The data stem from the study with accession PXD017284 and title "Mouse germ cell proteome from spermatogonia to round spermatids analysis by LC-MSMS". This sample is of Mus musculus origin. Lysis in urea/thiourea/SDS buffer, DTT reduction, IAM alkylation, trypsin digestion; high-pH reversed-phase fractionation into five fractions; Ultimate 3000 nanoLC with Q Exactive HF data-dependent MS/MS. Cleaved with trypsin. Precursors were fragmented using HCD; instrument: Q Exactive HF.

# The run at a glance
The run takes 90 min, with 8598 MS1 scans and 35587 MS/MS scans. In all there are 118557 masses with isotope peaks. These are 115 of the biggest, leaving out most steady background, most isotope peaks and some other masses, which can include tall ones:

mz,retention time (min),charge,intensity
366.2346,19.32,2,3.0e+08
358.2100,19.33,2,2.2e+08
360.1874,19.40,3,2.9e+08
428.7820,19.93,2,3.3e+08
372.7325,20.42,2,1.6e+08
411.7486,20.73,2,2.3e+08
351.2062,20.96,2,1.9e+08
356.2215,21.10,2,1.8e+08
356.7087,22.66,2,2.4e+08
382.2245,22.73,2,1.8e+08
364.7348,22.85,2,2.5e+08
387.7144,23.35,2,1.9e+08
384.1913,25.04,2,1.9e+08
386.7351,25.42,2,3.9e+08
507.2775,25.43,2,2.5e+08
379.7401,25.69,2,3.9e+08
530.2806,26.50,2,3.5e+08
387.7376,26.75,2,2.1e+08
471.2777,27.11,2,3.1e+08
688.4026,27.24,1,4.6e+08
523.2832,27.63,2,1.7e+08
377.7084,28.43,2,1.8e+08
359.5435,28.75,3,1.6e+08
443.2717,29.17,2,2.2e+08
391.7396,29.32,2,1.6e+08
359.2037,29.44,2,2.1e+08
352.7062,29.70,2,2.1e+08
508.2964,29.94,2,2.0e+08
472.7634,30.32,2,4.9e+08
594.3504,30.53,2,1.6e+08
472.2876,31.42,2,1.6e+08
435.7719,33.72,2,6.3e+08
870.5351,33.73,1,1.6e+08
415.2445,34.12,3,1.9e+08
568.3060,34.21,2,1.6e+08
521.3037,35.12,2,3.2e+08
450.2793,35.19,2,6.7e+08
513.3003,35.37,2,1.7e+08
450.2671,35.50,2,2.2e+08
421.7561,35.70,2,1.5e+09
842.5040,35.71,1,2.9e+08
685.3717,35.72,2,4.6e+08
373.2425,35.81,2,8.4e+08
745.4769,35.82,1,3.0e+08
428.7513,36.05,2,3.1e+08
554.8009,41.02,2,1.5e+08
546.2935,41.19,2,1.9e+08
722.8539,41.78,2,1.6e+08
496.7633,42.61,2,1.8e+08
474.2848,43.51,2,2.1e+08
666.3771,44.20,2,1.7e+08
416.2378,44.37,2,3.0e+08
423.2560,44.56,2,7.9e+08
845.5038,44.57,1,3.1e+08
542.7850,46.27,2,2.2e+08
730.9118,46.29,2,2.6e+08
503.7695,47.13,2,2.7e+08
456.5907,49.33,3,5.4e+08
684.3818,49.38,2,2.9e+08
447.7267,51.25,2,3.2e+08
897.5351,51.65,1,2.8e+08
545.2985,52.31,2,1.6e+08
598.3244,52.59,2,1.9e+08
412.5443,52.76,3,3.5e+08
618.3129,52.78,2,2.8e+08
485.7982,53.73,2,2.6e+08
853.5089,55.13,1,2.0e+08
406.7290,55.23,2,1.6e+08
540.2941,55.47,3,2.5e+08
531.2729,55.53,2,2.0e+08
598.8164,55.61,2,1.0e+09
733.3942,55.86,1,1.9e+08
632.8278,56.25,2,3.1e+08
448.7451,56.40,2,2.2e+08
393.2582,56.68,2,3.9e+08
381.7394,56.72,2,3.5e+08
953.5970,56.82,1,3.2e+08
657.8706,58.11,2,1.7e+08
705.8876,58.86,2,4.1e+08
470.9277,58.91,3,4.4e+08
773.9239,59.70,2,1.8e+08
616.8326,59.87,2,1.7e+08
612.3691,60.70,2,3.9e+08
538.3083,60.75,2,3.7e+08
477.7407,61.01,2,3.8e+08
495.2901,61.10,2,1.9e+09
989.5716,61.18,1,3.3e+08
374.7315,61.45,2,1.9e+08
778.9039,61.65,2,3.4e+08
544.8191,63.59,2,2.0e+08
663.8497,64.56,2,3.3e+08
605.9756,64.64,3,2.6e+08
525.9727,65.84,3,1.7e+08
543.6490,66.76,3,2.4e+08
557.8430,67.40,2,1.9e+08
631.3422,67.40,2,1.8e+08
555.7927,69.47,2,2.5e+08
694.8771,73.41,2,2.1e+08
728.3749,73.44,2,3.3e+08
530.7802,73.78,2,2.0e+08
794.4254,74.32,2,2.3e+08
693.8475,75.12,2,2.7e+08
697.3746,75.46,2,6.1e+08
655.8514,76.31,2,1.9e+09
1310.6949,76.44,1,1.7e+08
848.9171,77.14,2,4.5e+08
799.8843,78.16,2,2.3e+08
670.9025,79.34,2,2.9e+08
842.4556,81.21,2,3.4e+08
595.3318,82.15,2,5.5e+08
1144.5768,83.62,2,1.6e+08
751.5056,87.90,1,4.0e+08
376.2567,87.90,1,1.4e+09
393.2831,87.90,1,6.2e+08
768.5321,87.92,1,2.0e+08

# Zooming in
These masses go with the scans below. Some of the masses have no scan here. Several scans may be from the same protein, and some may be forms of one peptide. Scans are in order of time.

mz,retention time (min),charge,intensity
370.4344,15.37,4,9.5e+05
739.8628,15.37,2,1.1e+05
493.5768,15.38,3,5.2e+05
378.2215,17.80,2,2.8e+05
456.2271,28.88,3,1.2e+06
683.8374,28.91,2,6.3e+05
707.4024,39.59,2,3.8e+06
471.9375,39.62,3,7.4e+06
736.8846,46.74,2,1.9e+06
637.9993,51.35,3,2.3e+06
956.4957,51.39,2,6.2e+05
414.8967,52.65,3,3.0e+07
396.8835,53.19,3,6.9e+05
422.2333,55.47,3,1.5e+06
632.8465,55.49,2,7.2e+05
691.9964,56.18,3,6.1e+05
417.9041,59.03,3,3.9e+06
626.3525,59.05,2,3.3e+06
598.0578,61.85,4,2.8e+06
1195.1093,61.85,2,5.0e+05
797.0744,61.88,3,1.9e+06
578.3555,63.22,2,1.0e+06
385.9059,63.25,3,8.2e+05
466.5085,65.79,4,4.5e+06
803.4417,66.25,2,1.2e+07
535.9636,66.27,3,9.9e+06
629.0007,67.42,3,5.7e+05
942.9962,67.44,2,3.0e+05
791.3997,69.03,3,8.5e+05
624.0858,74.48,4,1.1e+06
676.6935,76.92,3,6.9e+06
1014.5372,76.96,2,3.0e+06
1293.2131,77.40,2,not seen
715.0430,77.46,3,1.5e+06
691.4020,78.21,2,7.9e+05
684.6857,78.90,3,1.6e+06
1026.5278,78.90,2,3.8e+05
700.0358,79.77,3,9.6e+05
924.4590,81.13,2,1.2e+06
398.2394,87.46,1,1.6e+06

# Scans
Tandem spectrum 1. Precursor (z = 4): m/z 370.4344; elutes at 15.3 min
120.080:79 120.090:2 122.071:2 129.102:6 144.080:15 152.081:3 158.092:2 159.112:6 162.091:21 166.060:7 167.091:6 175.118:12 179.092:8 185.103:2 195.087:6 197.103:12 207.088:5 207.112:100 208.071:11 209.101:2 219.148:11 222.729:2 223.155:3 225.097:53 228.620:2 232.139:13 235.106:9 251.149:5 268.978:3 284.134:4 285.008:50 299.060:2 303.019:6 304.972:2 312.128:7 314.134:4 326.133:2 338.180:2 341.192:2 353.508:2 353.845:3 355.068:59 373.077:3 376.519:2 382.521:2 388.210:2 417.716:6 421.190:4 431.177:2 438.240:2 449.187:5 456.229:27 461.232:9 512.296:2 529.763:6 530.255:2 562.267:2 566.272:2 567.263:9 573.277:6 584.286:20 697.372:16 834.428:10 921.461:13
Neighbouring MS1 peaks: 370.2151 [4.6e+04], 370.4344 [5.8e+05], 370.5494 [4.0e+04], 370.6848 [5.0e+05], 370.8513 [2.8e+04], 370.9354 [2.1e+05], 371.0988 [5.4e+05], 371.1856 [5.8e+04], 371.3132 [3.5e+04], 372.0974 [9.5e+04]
Peptide candidates:
#1 SFVSHSHLQSHGR (near certain, 99%)
Source protein: Predicted gene 6871 (Gm6871, L7N248)
Peak labels: F immonium at 120.080, y_1-NH3 at 158.092, internal-HG-CO at 167.091, y_1 at 175.118, y_3++ at 185.103, internal-HG at 195.087, internal-SH-CO at 197.103, internal-SH-H2O at 207.088, a_2 at 207.112, internal-HL-CO at 223.155, internal-SH at 225.097, y_4++ at 228.620, y_2 at 232.139, b_2 at 235.106, internal-HL at 251.149, y_5-NH3++ at 284.134, internal-SHS at 312.128, internal-SHL at 338.180, y_9+++ at 353.508, y_9+++ 13C at 353.845, y_10+++ at 382.521, y_7++ at 417.716, internal-SHSH at 449.187, y_4 at 456.229, y_8++ at 461.232, y_9++ at 529.763, y_5-H2O at 566.272, y_5-NH3 at 567.263, y_10++ at 573.277, y_5 at 584.286, y_6 at 697.372, y_7 at 834.428, y_8 at 921.461

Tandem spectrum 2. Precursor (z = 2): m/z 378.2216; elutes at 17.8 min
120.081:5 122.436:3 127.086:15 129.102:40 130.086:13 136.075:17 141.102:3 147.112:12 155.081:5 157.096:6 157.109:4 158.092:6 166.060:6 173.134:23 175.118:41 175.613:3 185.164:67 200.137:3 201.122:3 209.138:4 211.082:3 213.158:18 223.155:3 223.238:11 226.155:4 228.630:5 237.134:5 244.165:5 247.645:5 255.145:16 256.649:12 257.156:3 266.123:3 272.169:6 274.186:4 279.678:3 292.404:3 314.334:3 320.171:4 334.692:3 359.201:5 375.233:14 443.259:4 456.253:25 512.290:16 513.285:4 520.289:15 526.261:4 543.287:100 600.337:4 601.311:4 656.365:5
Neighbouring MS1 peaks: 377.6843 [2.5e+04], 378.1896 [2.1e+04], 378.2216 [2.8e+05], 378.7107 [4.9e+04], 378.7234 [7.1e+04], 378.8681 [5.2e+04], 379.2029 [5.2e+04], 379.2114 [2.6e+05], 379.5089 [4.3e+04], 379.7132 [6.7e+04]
Peptide candidates:
#1 VISPSPR (near certain, 99%)
Source protein: Isoform 2 of Leucine-rich repeat-containing protein 49 (Lrrc49, Q91YK0-2) (or a close relative)
Peak labels: y_1-H2O at 157.109, y_1-NH3 at 158.092, y_1 at 175.118, a_2 at 185.164, internal-IS at 201.122, b_2 at 213.158, y_4++ at 228.630, y_2-NH3 at 255.145, y_2 at 272.169, y_6-NH3++ at 320.171, y_3 at 359.201, y_4 at 456.253, y_5-NH3 at 526.261, y_5 at 543.287, y_6 at 656.365

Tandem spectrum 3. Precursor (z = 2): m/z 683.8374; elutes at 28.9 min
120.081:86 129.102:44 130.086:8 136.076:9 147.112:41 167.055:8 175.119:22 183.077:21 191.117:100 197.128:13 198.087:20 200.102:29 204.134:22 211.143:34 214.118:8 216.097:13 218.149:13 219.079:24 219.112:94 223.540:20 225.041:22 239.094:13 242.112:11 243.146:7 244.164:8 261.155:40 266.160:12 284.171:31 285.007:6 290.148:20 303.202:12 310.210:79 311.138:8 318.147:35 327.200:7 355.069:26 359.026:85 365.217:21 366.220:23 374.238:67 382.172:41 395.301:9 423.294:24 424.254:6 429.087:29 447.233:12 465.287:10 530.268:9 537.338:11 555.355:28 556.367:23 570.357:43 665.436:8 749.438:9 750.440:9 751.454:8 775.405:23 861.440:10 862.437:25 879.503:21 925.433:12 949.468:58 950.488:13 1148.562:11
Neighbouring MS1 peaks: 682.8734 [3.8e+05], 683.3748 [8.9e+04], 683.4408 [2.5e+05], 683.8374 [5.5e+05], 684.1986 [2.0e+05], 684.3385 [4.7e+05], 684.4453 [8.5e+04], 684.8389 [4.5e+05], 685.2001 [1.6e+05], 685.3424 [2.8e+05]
Peptide candidates:
#1 AFAQSSSLQYHK (near certain, 99%)
Source protein: Predicted gene 6871 (Gm6871, L7N248)
Peak labels: F immonium at 120.081, y_1-H2O at 129.102, y_1-NH3 at 130.086, Y immonium at 136.076, y_1 at 147.112, a_2 at 191.117, b_2 at 219.112, y_2-H2O at 266.160, y_2 at 284.171, b_3 at 290.148, y_3 at 447.233, y_6 at 775.405, y_7 at 862.437, y_8 at 949.468, y_10 at 1148.562

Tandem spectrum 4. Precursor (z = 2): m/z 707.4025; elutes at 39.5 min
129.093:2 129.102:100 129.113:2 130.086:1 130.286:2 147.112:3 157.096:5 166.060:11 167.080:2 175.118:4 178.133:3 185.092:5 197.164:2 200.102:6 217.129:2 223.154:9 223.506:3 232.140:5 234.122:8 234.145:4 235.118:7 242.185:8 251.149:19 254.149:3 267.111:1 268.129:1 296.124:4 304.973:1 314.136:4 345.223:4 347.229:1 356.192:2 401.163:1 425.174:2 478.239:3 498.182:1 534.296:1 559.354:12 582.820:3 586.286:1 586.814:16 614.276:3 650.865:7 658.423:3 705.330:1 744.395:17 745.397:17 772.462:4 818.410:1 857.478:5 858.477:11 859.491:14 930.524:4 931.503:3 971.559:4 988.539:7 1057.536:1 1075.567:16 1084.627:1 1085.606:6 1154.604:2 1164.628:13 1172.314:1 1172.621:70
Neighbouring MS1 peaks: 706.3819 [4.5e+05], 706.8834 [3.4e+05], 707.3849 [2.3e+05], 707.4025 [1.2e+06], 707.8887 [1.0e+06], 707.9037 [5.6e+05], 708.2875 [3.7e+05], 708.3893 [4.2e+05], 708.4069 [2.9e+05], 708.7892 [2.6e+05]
Peptide candidates:
#1 IKPSESNVTILGR (near certain, 99%)
Source protein: Polycomb protein EED (Eed, Q921E6)
Peak labels: R immonium at 129.113, y_1 at 175.118, y_2 at 232.140, b_2 at 242.185, y_3 at 345.223, internal-PSES at 401.163, y_5 at 559.354, y_11++ at 586.814, internal-PSESNV at 614.276, y_12++ at 650.865, y_6 at 658.423, y_7 at 772.462, y_8 at 859.491, y_9 at 988.539, y_10 at 1075.567, y_11-H2O at 1154.604, y_11 at 1172.621

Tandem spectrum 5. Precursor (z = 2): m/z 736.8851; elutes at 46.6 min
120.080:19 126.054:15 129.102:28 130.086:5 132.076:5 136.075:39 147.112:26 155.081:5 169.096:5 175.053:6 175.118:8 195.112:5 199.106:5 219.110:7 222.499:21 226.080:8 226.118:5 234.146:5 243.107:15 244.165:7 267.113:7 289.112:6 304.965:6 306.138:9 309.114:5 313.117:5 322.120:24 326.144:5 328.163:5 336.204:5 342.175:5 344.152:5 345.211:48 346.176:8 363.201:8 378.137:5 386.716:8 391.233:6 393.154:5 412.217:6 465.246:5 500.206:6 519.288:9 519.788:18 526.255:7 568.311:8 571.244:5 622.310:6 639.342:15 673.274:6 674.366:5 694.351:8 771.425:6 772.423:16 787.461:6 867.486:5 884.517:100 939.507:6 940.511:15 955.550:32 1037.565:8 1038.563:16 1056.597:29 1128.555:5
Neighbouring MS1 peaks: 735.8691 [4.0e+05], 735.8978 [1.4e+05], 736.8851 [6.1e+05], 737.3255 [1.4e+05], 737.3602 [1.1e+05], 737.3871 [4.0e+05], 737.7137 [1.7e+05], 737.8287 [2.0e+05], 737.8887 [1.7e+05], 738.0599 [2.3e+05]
Peptide candidates:
#1 SSNQTAPSLNNIVK (very likely, 90%)
Source protein: Centrosomal protein of 131 kDa (Cep131, Q62036)
Peak labels: y_1-H2O at 129.102, y_1-NH3 at 130.086, y_1 at 147.112, b_3 at 289.112, internal-NQT-H2O at 326.144, internal-LNN at 342.175, internal-NQT at 344.152, internal-PSLN at 412.217, b_5-H2O at 500.206, internal-PSLNN at 526.255, b_6-H2O at 571.244, internal-PSLNNI at 639.342, y_7 at 787.461, y_8-NH3 at 867.486, y_8 at 884.517, y_9 at 955.550, y_10 at 1056.597

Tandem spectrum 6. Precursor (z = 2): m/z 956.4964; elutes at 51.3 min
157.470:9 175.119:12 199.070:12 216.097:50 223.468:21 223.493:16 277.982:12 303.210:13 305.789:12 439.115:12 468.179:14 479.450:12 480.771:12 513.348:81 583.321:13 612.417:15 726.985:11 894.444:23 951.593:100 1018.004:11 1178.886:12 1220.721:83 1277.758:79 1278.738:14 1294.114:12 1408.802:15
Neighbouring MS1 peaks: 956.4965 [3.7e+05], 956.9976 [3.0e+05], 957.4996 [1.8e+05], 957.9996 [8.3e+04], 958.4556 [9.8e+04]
Peptide candidates:
#1 NTNSSMGPATPLEVPLRK (very likely, 90%)
Source protein: Tudor and KH domain-containing protein (Tdrkh, Q80VL1)
Peak labels: b_2-NH3 at 199.070, b_2 at 216.097, y_2 at 303.210, y_4 at 513.348, y_5 at 612.417, y_8 at 951.593, y_11 at 1220.721, y_12 at 1277.758, y_13 at 1408.802

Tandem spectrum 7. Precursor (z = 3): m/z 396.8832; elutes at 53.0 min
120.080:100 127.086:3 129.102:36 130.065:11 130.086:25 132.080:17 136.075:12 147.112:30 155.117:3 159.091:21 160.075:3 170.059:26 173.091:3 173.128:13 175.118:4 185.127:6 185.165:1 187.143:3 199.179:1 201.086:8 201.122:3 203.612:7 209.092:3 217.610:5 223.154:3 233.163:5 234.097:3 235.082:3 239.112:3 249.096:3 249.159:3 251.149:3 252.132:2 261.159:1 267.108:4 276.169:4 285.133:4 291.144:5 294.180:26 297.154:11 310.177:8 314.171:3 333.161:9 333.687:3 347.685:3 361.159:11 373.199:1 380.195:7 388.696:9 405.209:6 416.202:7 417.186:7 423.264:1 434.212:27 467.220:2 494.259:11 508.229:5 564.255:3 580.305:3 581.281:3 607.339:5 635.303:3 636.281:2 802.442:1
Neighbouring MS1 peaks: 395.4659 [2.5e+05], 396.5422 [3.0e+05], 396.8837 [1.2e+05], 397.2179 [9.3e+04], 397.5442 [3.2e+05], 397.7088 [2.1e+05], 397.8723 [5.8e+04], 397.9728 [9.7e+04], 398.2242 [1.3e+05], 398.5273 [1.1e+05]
Peptide candidates:
#1 WTVEHIIYK (near certain, 98%)
Source protein: DNA mismatch repair protein Mlh1 (Mlh1, Q9JK91)
Peak labels: y_1-H2O at 129.102, y_1-NH3 at 130.086, Y immonium at 136.075, y_1 at 147.112, W immonium at 159.091, y_2 at 310.177, y_3 at 423.264, b_5-H2O at 635.303, y_6 at 802.442

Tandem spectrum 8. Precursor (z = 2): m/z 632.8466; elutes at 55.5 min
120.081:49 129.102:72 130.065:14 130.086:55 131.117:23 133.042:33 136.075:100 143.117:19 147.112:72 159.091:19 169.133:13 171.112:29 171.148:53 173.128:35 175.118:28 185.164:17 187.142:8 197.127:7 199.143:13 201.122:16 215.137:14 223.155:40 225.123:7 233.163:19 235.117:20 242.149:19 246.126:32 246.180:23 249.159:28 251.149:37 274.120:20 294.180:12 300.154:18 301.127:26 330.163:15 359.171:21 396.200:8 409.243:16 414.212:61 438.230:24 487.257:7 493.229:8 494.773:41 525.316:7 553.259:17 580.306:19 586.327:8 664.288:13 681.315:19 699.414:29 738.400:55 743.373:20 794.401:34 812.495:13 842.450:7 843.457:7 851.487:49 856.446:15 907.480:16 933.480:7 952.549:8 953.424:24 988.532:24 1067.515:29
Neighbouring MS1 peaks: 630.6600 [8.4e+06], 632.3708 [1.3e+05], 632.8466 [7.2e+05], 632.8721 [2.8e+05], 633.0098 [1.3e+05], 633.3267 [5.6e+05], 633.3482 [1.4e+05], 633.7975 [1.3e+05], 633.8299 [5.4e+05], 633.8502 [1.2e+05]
Peptide candidates:
#1 IYHISLEYVK (near certain, 99%)
Source protein: mRNA (2'-O-methyladenosine-N(6)-)-methyltransferase (Pcif1, P59114)
Peak labels: y_1-H2O at 129.102, y_1-NH3 at 130.086, Y immonium at 136.075, y_1 at 147.112, y_2 at 246.180, a_2 at 249.159, internal-SLE at 330.163, b_3-H2O at 396.200, y_3 at 409.243, b_3 at 414.212, internal-SLEY at 493.229, y_8++ at 494.773, y_6 at 738.400, y_7 at 851.487, b_7 at 856.446, y_8 at 988.532

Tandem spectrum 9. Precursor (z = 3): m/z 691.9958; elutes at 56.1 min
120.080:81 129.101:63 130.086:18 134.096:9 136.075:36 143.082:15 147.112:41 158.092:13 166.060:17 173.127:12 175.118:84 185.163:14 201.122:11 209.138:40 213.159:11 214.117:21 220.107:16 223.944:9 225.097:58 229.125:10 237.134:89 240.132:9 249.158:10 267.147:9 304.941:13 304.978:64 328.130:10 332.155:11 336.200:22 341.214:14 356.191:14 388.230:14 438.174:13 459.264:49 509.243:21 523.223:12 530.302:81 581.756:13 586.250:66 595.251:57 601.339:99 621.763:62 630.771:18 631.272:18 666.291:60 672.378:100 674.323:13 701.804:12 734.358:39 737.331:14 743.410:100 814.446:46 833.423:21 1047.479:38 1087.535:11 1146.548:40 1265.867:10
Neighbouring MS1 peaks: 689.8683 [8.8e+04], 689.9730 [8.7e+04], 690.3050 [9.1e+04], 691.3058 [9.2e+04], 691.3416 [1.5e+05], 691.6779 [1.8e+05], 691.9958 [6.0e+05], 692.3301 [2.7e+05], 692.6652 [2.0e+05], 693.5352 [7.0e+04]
Peptide candidates:
#1 C[+39.9949]LAEHGHSLGGSAAAAAAAAAAR (likely, 70%)
Source protein: DNA-binding protein inhibitor ID-4 (Id4, P41139), if the peptide is right
Peak labels: internal-AA at 143.082, y_1-NH3 at 158.092, internal-SL-CO at 173.127, y_1 at 175.118, internal-SL at 201.122, internal-AAA at 214.117, internal-HS at 225.097, y_2-NH3 at 229.125, b_3 at 328.130, y_4 at 388.230, b_8++ at 438.174, y_5 at 459.264, b_10++ at 523.223, y_6 at 530.302, b_12-H2O++ at 586.250, b_12++ at 595.251, y_7 at 601.339, b_13-H2O++ at 621.763, b_13++ at 630.771, b_13++ 13C at 631.272, b_14++ at 666.291, y_8 at 672.378, b_15++ at 701.804, b_16++ at 737.331, y_9 at 743.410, y_10 at 814.446

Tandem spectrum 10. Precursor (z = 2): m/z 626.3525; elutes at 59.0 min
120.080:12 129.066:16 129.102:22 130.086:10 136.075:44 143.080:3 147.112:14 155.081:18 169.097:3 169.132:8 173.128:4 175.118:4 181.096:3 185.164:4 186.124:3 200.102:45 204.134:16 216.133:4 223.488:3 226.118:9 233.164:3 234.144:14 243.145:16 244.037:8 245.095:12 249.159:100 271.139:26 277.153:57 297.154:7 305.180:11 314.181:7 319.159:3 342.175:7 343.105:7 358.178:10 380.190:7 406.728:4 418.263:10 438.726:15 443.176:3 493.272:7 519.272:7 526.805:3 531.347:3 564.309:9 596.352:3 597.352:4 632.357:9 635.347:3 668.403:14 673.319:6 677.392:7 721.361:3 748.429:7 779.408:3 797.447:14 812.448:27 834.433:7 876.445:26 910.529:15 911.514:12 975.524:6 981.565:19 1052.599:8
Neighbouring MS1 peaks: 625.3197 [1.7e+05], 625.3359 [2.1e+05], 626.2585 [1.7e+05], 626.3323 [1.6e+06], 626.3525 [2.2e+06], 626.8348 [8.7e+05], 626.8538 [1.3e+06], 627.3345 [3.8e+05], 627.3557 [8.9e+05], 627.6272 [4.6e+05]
Peptide candidates:
#1 AGAAALEHLLASK (near certain, 99%)
Source protein: Centrosomal protein of 131 kDa (Cep131, Q62036)
Peak labels: b_2 at 129.066, y_1-H2O at 129.102, y_1-NH3 at 130.086, y_1 at 147.112, b_3 at 200.102, y_2-H2O at 216.133, y_2 at 234.144, a_4 at 243.145, b_4 at 271.139, y_3 at 305.180, a_5 at 314.181, b_5 at 342.175, internal-LEH at 380.190, y_4 at 418.263, internal-LEHL at 493.272, y_10++ at 526.805, y_5 at 531.347, y_6 at 668.403, b_8 at 721.361, y_7 at 797.447, b_9 at 834.433, y_8 at 910.529, y_9 at 981.565, y_10 at 1052.599

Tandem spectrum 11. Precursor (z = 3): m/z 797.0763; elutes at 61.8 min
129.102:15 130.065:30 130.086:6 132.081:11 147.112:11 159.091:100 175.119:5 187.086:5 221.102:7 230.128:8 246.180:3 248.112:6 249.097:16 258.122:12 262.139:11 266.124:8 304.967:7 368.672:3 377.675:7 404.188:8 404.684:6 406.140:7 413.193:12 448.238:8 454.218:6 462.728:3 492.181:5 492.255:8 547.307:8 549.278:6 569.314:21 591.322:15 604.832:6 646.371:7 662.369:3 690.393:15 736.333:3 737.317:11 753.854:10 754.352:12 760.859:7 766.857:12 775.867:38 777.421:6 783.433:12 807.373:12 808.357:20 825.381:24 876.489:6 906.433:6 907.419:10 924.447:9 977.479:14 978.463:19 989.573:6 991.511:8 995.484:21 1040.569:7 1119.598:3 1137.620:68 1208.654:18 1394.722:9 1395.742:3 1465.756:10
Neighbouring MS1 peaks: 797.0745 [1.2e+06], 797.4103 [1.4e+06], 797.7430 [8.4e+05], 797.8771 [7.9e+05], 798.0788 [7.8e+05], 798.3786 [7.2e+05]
Peptide candidates:
#1 QHSSSINAVAWAPSGLHVVSVDK (near certain, 99%)
Source protein: Autophagy-related protein 16-1 (Atg16l1, Q8C0J2)
Peak labels: y_1-H2O at 129.102, y_1-NH3 at 130.086, y_1 at 147.112, W immonium at 159.091, internal-AW-CO at 230.128, b_2-H2O at 248.112, b_2-NH3 at 249.097, internal-AW at 258.122, y_2 at 262.139, b_2 at 266.124, b_7-H2O++ at 368.672, b_7++ at 377.675, b_8-H2O++ at 404.188, b_8-NH3++ at 404.684, b_8++ at 413.193, y_4 at 448.238, b_9-NH3++ at 454.218, b_9++ at 462.728, internal-PSGLH at 492.255, y_5 at 547.307, y_11++ at 569.314, internal-PSGLHV at 591.322, y_12++ at 604.832, y_6 at 646.371, b_7-H2O at 736.333, b_7-NH3 at 737.317, b_7 at 754.352, y_7 at 783.433, b_8-H2O at 807.373, b_8-NH3 at 808.357, b_8 at 825.381, b_9-H2O at 906.433, b_9-NH3 at 907.419, b_9 at 924.447, b_10-H2O at 977.479, b_10-NH3 at 978.463, b_10 at 995.484, y_10 at 1040.569, y_11 at 1137.620, y_12 at 1208.654, y_13 at 1394.722

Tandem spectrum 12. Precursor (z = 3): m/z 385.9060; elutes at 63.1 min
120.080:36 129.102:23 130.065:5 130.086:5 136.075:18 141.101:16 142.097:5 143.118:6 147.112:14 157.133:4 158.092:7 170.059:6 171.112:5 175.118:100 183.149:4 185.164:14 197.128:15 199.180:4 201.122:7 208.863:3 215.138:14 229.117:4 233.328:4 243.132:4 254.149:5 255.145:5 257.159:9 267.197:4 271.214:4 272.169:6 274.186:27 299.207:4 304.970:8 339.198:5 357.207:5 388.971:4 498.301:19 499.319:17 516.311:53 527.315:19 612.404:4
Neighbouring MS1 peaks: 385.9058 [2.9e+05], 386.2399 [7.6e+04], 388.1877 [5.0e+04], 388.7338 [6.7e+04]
Peptide candidates:
#1 KLDIGLELVR (near certain, 99%)
Source protein: Tudor and KH domain-containing protein (Tdrkh, Q80VL1)
Peak labels: internal-IG-CO at 143.118, y_1-NH3 at 158.092, internal-IG at 171.112, y_1 at 175.118, internal-LD-CO at 201.122, internal-LE-CO at 215.138, internal-LD at 229.117, internal-LE at 243.132, y_2-NH3 at 257.159, y_2 at 274.186, b_3-H2O at 339.198, b_3 at 357.207, y_4-H2O at 498.301, a_5 at 499.319, y_4 at 516.311, b_5 at 527.315

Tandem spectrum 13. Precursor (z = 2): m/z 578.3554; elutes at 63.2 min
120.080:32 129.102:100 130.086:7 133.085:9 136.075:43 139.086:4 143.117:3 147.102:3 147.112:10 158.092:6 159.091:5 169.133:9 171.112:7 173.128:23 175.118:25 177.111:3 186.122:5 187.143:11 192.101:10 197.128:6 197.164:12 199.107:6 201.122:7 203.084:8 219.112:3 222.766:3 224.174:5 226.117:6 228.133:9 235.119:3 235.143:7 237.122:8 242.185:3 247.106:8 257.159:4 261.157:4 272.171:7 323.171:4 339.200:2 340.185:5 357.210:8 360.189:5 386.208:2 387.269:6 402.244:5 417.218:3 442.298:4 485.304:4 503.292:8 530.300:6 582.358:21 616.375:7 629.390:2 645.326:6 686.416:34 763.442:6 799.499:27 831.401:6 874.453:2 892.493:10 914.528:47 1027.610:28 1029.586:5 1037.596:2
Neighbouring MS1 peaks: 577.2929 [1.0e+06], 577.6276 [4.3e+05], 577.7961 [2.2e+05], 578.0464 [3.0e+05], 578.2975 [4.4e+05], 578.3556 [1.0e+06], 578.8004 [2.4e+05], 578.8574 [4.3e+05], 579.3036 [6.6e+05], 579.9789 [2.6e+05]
Peptide candidates:
#1 KLDIGLELVR (near certain, 99%)
Source protein: Tudor and KH domain-containing protein (Tdrkh, Q80VL1)
Peak labels: y_1-NH3 at 158.092, y_1 at 175.118, b_2-H2O at 224.174, b_2 at 242.185, y_2-NH3 at 257.159, b_3-H2O at 339.200, b_3-NH3 at 340.185, b_3 at 357.210, y_3 at 387.269, y_5 at 629.390, y_6 at 686.416, y_7 at 799.499, y_8 at 914.528, y_9 at 1027.610

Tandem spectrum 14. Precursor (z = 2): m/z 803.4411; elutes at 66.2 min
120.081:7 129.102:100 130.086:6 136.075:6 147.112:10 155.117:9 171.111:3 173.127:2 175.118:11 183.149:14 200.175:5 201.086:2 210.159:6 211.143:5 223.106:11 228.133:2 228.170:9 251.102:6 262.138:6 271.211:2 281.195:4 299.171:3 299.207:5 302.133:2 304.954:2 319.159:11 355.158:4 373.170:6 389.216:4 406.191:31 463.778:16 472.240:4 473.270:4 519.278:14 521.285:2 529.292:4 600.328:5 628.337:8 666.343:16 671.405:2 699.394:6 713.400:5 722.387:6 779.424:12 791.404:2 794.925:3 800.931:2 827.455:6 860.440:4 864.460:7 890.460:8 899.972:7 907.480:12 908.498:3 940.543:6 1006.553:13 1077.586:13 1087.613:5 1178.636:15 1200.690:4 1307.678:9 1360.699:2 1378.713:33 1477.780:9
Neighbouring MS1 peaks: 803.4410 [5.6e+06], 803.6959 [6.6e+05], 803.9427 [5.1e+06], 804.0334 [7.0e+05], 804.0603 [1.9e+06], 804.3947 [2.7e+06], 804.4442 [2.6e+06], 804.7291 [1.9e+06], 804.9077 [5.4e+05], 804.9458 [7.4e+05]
Peptide candidates:
#1 KVAETAVQLFISGDK (near certain, 99%)
Source protein: Eukaryotic peptide chain release factor subunit 1 (Etf1, Q8BWY3)
Peak labels: F immonium at 120.081, y_1-H2O at 129.102, y_1-NH3 at 130.086, y_1 at 147.112, internal-VA at 171.111, a_2 at 200.175, internal-AE at 201.086, b_2-H2O at 210.159, b_2-NH3 at 211.143, internal-VQ at 228.133, b_2 at 228.170, y_2 at 262.138, a_3 at 271.211, b_3-H2O at 281.195, internal-AVQ at 299.171, b_3 at 299.207, y_3-NH3 at 302.133, y_3 at 319.159, internal-AETA at 373.170, internal-QLF at 389.216, y_4 at 406.191, y_5 at 519.278, b_5 at 529.292, b_6 at 600.328, y_6 at 666.343, a_7 at 671.405, b_7 at 699.394, y_7 at 779.424, precursor-NH3++ at 794.925, b_8 at 827.455, y_8-NH3 at 890.460, y_8 at 907.480, b_9 at 940.543, y_9 at 1006.553, y_10 at 1077.586, b_10 at 1087.613, y_11 at 1178.636, b_11 at 1200.690, y_12 at 1307.678, y_13-H2O at 1360.699, y_13 at 1378.713, y_14 at 1477.780

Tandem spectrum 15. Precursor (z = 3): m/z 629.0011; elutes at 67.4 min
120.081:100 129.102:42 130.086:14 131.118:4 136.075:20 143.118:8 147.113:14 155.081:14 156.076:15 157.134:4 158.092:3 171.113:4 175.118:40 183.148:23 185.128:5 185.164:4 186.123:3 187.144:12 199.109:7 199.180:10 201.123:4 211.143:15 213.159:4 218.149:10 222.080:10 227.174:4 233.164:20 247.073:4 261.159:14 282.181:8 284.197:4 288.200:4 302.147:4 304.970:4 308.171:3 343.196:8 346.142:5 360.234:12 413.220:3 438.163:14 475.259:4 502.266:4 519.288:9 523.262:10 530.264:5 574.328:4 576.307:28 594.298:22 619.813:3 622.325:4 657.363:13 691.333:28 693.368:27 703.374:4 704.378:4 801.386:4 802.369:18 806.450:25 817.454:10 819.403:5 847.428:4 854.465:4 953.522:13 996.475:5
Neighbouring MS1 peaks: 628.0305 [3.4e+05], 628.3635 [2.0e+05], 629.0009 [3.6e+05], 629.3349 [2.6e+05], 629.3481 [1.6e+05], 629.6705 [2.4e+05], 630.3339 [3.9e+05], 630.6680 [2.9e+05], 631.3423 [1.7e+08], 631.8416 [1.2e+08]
Peptide candidates:
#1 AVHNTAVLFLQN[+0.9840]GPGFAK (near certain, 99%)
Source protein: mRNA (2'-O-methyladenosine-N(6)-)-methyltransferase (Pcif1, P59114)
Peak labels: F immonium at 120.081, y_1-H2O at 129.102, y_1-NH3 at 130.086, a_2 at 143.118, y_1 at 147.113, internal-GP at 155.081, b_2 at 171.113, internal-VL-CO at 185.164, y_2-NH3 at 201.123, internal-VL at 213.159, y_2 at 218.149, internal-LF-CO at 233.164, internal-LF at 261.159, internal-AVL at 284.197, internal-PGF at 302.147, b_3 at 308.171, y_5-NH3 at 502.266, y_5 at 519.288, b_5 at 523.262, b_6 at 594.298, y_7 at 691.333, b_7 at 693.368, y_8-NH3 at 802.369, b_8 at 806.450, y_8 at 819.403, b_9 at 953.522

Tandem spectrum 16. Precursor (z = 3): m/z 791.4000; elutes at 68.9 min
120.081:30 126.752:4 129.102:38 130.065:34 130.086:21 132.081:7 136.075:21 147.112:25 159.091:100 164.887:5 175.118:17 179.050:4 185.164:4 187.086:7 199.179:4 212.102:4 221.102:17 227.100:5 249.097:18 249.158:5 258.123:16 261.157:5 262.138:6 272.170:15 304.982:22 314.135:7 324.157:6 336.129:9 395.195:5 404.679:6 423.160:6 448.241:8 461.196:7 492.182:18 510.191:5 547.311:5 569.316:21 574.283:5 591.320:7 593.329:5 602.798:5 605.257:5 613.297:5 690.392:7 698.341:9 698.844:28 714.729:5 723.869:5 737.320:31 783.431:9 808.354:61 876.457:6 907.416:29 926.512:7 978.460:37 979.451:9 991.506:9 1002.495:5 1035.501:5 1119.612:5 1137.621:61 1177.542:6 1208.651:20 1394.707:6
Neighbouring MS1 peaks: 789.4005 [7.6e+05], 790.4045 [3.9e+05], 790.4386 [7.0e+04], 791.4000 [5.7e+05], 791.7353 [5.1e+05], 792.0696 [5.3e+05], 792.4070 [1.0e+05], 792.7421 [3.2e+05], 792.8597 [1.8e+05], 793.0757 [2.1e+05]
Relative to scan 11, this peptide measures about 17.03 Da lighter. The peaks in common include that scan's y_1, y_2, y_4, y_5, y_7, y_11, y_11++ and y_12. Shifted by that mass, divided by the ion's charge: that scan's b_2 to 249.097, b_7 to 737.320, b_8 to 808.354, b_8++ to 404.679, b_9 to 907.416.
Peptide candidates:
#1 [-17.0265]-QHSSSINAVAWAPSGLHVVSVDK (near certain, 99%)
Source protein: Autophagy-related protein 16-1 (Atg16l1, Q8C0J2)
Peak labels: y_1-H2O at 129.102, y_1-NH3 at 130.086, y_1 at 147.112, W immonium at 159.091, a_2 at 221.102, b_2 at 249.097, internal-AW at 258.123, y_2 at 262.138, b_3 at 336.129, b_8++ at 404.679, b_4 at 423.160, y_4 at 448.241, b_5-H2O at 492.182, b_5 at 510.191, y_5 at 547.311, y_11++ at 569.316, internal-PSGLHV at 591.320, b_7 at 737.320, y_7 at 783.431, b_8 at 808.354, b_9 at 907.416, b_10 at 978.460, y_11-H2O at 1119.612, y_11 at 1137.621, y_12 at 1208.651

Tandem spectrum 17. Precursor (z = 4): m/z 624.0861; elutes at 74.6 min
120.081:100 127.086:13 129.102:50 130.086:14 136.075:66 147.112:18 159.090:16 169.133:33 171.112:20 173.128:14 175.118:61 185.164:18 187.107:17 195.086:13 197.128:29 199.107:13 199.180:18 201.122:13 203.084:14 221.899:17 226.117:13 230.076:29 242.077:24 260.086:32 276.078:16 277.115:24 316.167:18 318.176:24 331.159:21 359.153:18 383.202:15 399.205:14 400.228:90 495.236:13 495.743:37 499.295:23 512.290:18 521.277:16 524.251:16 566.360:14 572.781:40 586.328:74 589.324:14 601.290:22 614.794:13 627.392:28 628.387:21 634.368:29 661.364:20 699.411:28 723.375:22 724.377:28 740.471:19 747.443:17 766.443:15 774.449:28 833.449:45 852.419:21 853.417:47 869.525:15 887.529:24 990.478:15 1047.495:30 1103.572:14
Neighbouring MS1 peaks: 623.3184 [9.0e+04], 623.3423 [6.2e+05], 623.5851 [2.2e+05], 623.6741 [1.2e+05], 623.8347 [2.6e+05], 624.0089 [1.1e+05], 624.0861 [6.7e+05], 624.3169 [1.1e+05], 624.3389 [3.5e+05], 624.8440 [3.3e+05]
Peptide candidates:
#1 AAIHQILTENTPVFEQLSVPQR isolated at M+2 (very likely, 90%)
Source protein: Tudor and KH domain-containing protein (Tdrkh, Q80VL1)
Peak labels: F immonium at 120.081, y_1 at 175.118, y_3-NH3 at 383.202, y_3 at 400.228, y_4 at 499.295, b_5 at 521.277, y_5 at 586.328, b_6 at 634.368, y_6 at 699.411, b_7 at 747.443, y_9 at 1103.572

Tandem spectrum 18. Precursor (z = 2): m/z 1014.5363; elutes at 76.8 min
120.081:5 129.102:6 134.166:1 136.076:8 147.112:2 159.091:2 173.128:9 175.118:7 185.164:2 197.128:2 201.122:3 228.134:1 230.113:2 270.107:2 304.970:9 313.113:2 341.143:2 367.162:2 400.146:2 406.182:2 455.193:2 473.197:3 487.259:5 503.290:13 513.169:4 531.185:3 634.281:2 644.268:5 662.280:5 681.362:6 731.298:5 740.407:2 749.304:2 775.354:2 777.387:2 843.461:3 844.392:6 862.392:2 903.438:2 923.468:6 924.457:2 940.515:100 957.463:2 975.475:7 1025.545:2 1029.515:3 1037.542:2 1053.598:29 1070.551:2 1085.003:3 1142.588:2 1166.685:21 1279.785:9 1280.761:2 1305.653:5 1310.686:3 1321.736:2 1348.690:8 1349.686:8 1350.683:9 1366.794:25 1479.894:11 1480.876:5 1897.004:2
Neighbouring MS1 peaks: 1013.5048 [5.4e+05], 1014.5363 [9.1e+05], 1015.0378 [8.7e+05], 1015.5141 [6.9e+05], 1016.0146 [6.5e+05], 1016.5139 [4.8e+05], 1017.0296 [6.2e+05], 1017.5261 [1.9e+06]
Peptide candidates:
#1 GN[+0.9840]GTSMISLIIPPKDQISR (very likely, 95%)
Source protein: Eukaryotic peptide chain release factor subunit 1 (Etf1, Q8BWY3)
Peak labels: internal-IS-CO at 173.128, y_1 at 175.118, internal-IS at 201.122, b_4-H2O at 313.113, b_5-H2O at 400.146, y_4 at 503.290, b_6-H2O at 531.185, a_7 at 634.281, b_7-H2O at 644.268, b_7 at 662.280, b_8-H2O at 731.298, b_8 at 749.304, y_7 at 843.461, b_9-H2O at 844.392, b_9 at 862.392, y_8 at 940.515, b_10-H2O at 957.463, b_10 at 975.475, y_9 at 1053.598, b_11-H2O at 1070.551, y_10 at 1166.685, y_12 at 1366.794, y_13 at 1479.894

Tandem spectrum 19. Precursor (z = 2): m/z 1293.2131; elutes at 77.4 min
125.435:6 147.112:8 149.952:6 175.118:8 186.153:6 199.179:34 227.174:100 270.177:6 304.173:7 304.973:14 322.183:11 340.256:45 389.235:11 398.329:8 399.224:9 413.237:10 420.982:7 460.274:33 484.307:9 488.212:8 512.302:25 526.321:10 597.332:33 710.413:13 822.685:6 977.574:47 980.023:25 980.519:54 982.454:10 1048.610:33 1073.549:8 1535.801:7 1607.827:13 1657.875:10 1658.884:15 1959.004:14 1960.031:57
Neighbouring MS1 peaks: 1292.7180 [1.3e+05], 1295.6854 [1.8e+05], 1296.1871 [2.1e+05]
Peptide candidates:
#1 LLIVGEPGFGQSSHLAPAVIHALEK isolated at M+2 (toss-up, 50%)
#2 LLIVGEPGFGQ[+0.9840]SSHLAPAVIHALEK isolated at M+1 (long shot, 35%)
Either deamidation, or the instrument picked a heavier isotope.
Source protein: ATPase family AAA domain-containing protein 2 (Atad2, Q8CDM1)
Peak labels, assuming the first: y_1 at 147.112, a_2 at 199.179, b_2 at 227.174, internal-HLA at 322.183, b_3 at 340.256, y_3 at 389.235, internal-IVGE at 399.224, y_4 at 460.274, y_5 at 597.332, y_6 at 710.413, y_9 at 977.574, y_19++ at 980.023, y_19++ 13C at 980.519, y_10 at 1048.610, b_15 at 1535.801, y_16 at 1657.875, y_16 13C at 1658.884, y_19 at 1959.004

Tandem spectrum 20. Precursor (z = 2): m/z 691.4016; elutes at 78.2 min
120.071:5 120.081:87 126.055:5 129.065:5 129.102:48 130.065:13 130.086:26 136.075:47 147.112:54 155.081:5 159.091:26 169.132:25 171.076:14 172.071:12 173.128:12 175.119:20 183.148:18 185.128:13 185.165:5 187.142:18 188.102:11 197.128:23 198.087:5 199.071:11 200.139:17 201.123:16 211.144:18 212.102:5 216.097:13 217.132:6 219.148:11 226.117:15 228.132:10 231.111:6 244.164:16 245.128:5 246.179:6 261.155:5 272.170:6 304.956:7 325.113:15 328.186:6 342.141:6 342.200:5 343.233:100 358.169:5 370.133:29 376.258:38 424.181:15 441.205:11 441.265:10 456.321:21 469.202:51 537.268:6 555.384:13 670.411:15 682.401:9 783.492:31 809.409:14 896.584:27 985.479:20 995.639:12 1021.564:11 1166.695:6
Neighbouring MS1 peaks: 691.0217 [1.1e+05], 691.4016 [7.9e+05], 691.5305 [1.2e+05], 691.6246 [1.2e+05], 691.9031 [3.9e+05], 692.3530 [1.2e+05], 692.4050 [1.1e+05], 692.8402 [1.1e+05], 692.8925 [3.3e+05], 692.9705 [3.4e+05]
Peptide candidates:
#1 QSGNVLLDVLPVK (near certain, 99%)
Source protein: Centrosomal protein 192 (Cep192, E9Q4Y4)
Peak labels: y_1-H2O at 129.102, y_1-NH3 at 130.086, y_1 at 147.112, internal-PV-CO at 169.132, internal-GN at 172.071, internal-LP-CO at 183.148, a_2 at 188.102, internal-PV at 197.128, b_2-H2O at 198.087, b_2-NH3 at 199.071, internal-LP at 211.144, b_2 at 216.097, a_3 at 245.128, y_2 at 246.179, internal-LDV at 328.186, internal-LLD at 342.200, y_3 at 343.233, internal-SGNV at 358.169, b_4-NH3 at 370.133, y_4 at 456.321, b_5-NH3 at 469.202, y_5 at 555.384, y_6 at 670.411, precursor-H2O++ at 682.401, y_7 at 783.492, b_8-H2O at 809.409, y_8 at 896.584, y_9 at 995.639, b_10-H2O at 1021.564, y_11 at 1166.695

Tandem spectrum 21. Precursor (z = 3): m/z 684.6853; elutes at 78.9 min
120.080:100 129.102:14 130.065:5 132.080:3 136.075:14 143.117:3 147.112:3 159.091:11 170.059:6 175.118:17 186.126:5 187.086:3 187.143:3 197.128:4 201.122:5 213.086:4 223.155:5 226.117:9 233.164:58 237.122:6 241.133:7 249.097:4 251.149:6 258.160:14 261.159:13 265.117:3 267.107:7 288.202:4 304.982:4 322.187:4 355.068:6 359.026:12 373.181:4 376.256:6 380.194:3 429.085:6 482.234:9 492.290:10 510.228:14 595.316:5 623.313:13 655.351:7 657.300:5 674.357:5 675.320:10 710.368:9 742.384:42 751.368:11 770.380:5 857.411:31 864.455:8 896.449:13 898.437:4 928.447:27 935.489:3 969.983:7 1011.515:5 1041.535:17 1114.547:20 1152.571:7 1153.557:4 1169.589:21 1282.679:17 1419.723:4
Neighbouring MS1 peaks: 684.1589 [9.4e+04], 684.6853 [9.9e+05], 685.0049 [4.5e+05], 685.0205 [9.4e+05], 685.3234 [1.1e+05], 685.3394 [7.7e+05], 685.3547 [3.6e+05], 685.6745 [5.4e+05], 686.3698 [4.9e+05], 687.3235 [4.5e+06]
Peptide candidates:
#1 LFGSVEHLQLAN[+0.9840]SYGLFR (near certain, 99%)
Source protein: Lipase maturation factor 2 (Lmf2, Q8C3X8)
Peak labels: F immonium at 120.080, Y immonium at 136.075, y_1 at 175.118, internal-HL-CO at 223.155, a_2 at 233.164, internal-EH-H2O at 249.097, internal-HL at 251.149, b_2 at 261.159, internal-EH at 267.107, y_2 at 322.187, y_4 at 492.290, y_5 at 655.351, y_12++ at 710.368, y_6 at 742.384, b_7 at 770.380, y_7 at 857.411, y_16++ at 896.449, y_8 at 928.447, y_17++ at 969.983, b_9 at 1011.515, y_9 at 1041.535, y_10-NH3 at 1152.571, y_10 at 1169.589, y_11 at 1282.679, y_12 at 1419.723

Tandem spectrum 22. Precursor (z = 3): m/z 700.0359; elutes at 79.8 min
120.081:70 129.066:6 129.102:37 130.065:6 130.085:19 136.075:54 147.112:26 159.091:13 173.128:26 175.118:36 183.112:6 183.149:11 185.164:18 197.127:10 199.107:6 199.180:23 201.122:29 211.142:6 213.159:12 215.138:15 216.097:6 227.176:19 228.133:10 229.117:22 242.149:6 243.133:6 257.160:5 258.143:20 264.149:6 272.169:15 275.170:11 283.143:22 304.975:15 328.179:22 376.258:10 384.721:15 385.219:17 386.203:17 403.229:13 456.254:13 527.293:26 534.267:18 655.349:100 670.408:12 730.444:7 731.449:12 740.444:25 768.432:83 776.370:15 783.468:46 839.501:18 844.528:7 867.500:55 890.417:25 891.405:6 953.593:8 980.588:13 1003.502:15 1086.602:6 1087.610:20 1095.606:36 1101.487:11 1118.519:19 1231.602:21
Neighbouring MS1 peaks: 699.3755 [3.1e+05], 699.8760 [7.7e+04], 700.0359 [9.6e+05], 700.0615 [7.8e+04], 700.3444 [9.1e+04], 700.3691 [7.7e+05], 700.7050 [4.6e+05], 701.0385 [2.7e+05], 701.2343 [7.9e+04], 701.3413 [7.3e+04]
Peptide candidates:
#1 RGELAQLVIDLNNQMQQK (near certain, 99%)
Source protein: Autophagy-related protein 16-1 (Atg16l1, Q8C0J2)
Peak labels: y_1-H2O at 129.102, y_1-NH3 at 130.085, y_1 at 147.112, internal-LV-CO at 185.164, internal-ID-CO at 201.122, internal-LV at 213.159, internal-EL-CO at 215.138, internal-LN at 228.133, internal-ID at 229.117, internal-QL at 242.149, internal-EL at 243.133, y_2-H2O at 257.160, y_2-NH3 at 258.143, b_5++ at 264.149, y_2 at 275.170, b_6++ at 328.179, b_7++ at 384.721, y_3-H2O at 385.219, y_3-NH3 at 386.203, y_3 at 403.229, b_4 at 456.254, b_5 at 527.293, y_4 at 534.267, b_6 at 655.349, b_7 at 768.432, y_6 at 776.370, a_8 at 839.501, b_8 at 867.500, y_7 at 890.417, b_9 at 980.588, y_8 at 1003.502, b_10 at 1095.606, y_9-NH3 at 1101.487, y_9 at 1118.519, y_10 at 1231.602

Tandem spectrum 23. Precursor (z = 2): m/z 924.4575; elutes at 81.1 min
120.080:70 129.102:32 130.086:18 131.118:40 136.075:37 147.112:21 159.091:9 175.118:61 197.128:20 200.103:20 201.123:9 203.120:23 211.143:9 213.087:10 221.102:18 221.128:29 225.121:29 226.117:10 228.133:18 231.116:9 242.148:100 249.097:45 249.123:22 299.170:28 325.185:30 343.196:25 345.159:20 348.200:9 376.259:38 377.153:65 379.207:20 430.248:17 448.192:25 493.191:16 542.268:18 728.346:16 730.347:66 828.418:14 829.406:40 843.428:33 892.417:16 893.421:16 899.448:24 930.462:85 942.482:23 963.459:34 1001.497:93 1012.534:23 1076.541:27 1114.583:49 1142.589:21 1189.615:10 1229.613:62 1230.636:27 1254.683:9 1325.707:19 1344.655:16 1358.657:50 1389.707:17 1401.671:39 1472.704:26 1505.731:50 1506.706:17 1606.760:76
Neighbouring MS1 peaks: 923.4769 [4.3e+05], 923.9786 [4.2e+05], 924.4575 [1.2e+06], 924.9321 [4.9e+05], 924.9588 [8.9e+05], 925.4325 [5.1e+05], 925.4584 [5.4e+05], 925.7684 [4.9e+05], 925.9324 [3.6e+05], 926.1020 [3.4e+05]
Peptide candidates:
#1 LQTFEDLASISTYGFR (near certain, 99%)
Source protein: DNA mismatch repair protein Mlh1 (Mlh1, Q9JK91)
Peak labels: F immonium at 120.080, Y immonium at 136.075, y_1 at 175.118, internal-SI at 201.123, internal-TF-CO at 221.128, b_2-NH3 at 225.121, b_2 at 242.148, internal-TF at 249.123, b_3-H2O at 325.185, b_3 at 343.196, y_3 at 379.207, internal-TFED at 493.191, y_4 at 542.268, y_6 at 730.347, b_7-H2O at 829.406, y_7 at 843.428, y_8 at 930.462, y_9 at 1001.497, y_10 at 1114.583, y_11 at 1229.613, y_12 at 1358.657, y_13 at 1505.731, y_14 at 1606.760

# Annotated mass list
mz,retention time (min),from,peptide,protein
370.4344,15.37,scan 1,SFVSHSHLQSHGR,Predicted gene 6871 (L7N248)
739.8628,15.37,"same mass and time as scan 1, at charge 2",SFVSHSHLQSHGR,Predicted gene 6871 (L7N248)
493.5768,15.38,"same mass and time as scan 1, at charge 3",SFVSHSHLQSHGR,Predicted gene 6871 (L7N248)
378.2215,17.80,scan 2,VISPSPR,Lrrc49 (or a close relative)
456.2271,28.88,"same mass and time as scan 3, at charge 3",AFAQSSSLQYHK,Predicted gene 6871 (L7N248)
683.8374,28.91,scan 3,AFAQSSSLQYHK,Predicted gene 6871 (L7N248)
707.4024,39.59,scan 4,IKPSESNVTILGR,Eed
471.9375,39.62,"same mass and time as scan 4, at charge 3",IKPSESNVTILGR,Eed
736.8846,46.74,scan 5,SSNQTAPSLNNIVK,Cep131
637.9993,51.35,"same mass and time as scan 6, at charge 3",NTNSSMGPATPLEVPLRK,Tdrkh
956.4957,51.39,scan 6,NTNSSMGPATPLEVPLRK,Tdrkh
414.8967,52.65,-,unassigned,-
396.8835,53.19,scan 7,WTVEHIIYK,Mlh1
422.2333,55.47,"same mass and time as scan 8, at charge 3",IYHISLEYVK,Pcif1
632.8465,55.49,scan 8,IYHISLEYVK,Pcif1
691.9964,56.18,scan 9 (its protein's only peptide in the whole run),C[+39.9949]LAEHGHSLGGSAAAAAAAAAAR (uncertain),"Id4, if the peptide is right (rests on one peptide)"
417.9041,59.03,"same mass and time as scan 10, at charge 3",AGAAALEHLLASK,Cep131
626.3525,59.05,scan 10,AGAAALEHLLASK,Cep131
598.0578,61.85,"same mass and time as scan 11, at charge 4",QHSSSINAVAWAPSGLHVVSVDK,Atg16l1
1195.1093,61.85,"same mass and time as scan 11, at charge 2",QHSSSINAVAWAPSGLHVVSVDK,Atg16l1
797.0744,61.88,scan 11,QHSSSINAVAWAPSGLHVVSVDK,Atg16l1
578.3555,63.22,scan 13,KLDIGLELVR,Tdrkh
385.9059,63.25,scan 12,KLDIGLELVR,Tdrkh
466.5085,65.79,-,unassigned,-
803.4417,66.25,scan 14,KVAETAVQLFISGDK,Etf1
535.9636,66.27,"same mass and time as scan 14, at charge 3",KVAETAVQLFISGDK,Etf1
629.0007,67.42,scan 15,AVHNTAVLFLQN[+0.9840]GPGFAK,Pcif1
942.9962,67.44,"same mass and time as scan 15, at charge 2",AVHNTAVLFLQN[+0.9840]GPGFAK,Pcif1
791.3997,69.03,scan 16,[-17.0265]-QHSSSINAVAWAPSGLHVVSVDK,Atg16l1
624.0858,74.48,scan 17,AAIHQILTENTPVFEQLSVPQR isolated at M+2,Tdrkh
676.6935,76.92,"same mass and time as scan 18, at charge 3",GN[+0.9840]GTSMISLIIPPKDQISR,Etf1
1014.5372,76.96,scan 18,GN[+0.9840]GTSMISLIIPPKDQISR,Etf1
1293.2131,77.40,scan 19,LLIVGEPGFGQSSHLAPAVIHALEK isolated at M+2 (uncertain),Atad2
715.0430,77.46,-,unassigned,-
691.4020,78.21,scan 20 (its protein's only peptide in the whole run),QSGNVLLDVLPVK,Cep192 (rests on one peptide)
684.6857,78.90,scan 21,LFGSVEHLQLAN[+0.9840]SYGLFR,Lmf2
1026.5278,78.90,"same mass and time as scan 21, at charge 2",LFGSVEHLQLAN[+0.9840]SYGLFR,Lmf2
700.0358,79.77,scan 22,RGELAQLVIDLNNQMQQK,Atg16l1
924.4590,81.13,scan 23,LQTFEDLASISTYGFR,Mlh1
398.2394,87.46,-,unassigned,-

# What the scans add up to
- Scans 1 and 3: 2 peptides of Predicted gene 6871 (Gm6871, L7N248). These scans cover residues 414-426 and 470-481 of its 545 residues.
- Scans 5 and 10: 2 peptides of Centrosomal protein of 131 kDa (Cep131, Q62036). These scans cover residues 199-212 and 282-294 of its 1060 residues.
- Scans 6, 12, 13 and 17: 3 peptides of Tudor and KH domain-containing protein (Tdrkh, Q80VL1). These scans cover residues 113-134, 239-256 and 479-488 of its 560 residues.
- Scans 7 and 23: 2 peptides of DNA mismatch repair protein Mlh1 (Mlh1, Q9JK91). These scans cover residues 85-100 and 718-726 of its 760 residues.
- Scans 8 and 15: 2 peptides of mRNA (2'-O-methyladenosine-N(6)-)-methyltransferase (Pcif1, P59114). These scans cover residues 363-372 and 634-651 of its 706 residues.
- Scans 11, 16 and 22: 2 peptides of Autophagy-related protein 16-1 (Atg16l1, Q8C0J2). These scans cover residues 103-120 and 575-597 of its 607 residues.
- Scans 14 and 18: 2 peptides of Eukaryotic peptide chain release factor subunit 1 (Etf1, Q8BWY3). These scans cover residues 29-47 and 204-218 of its 437 residues.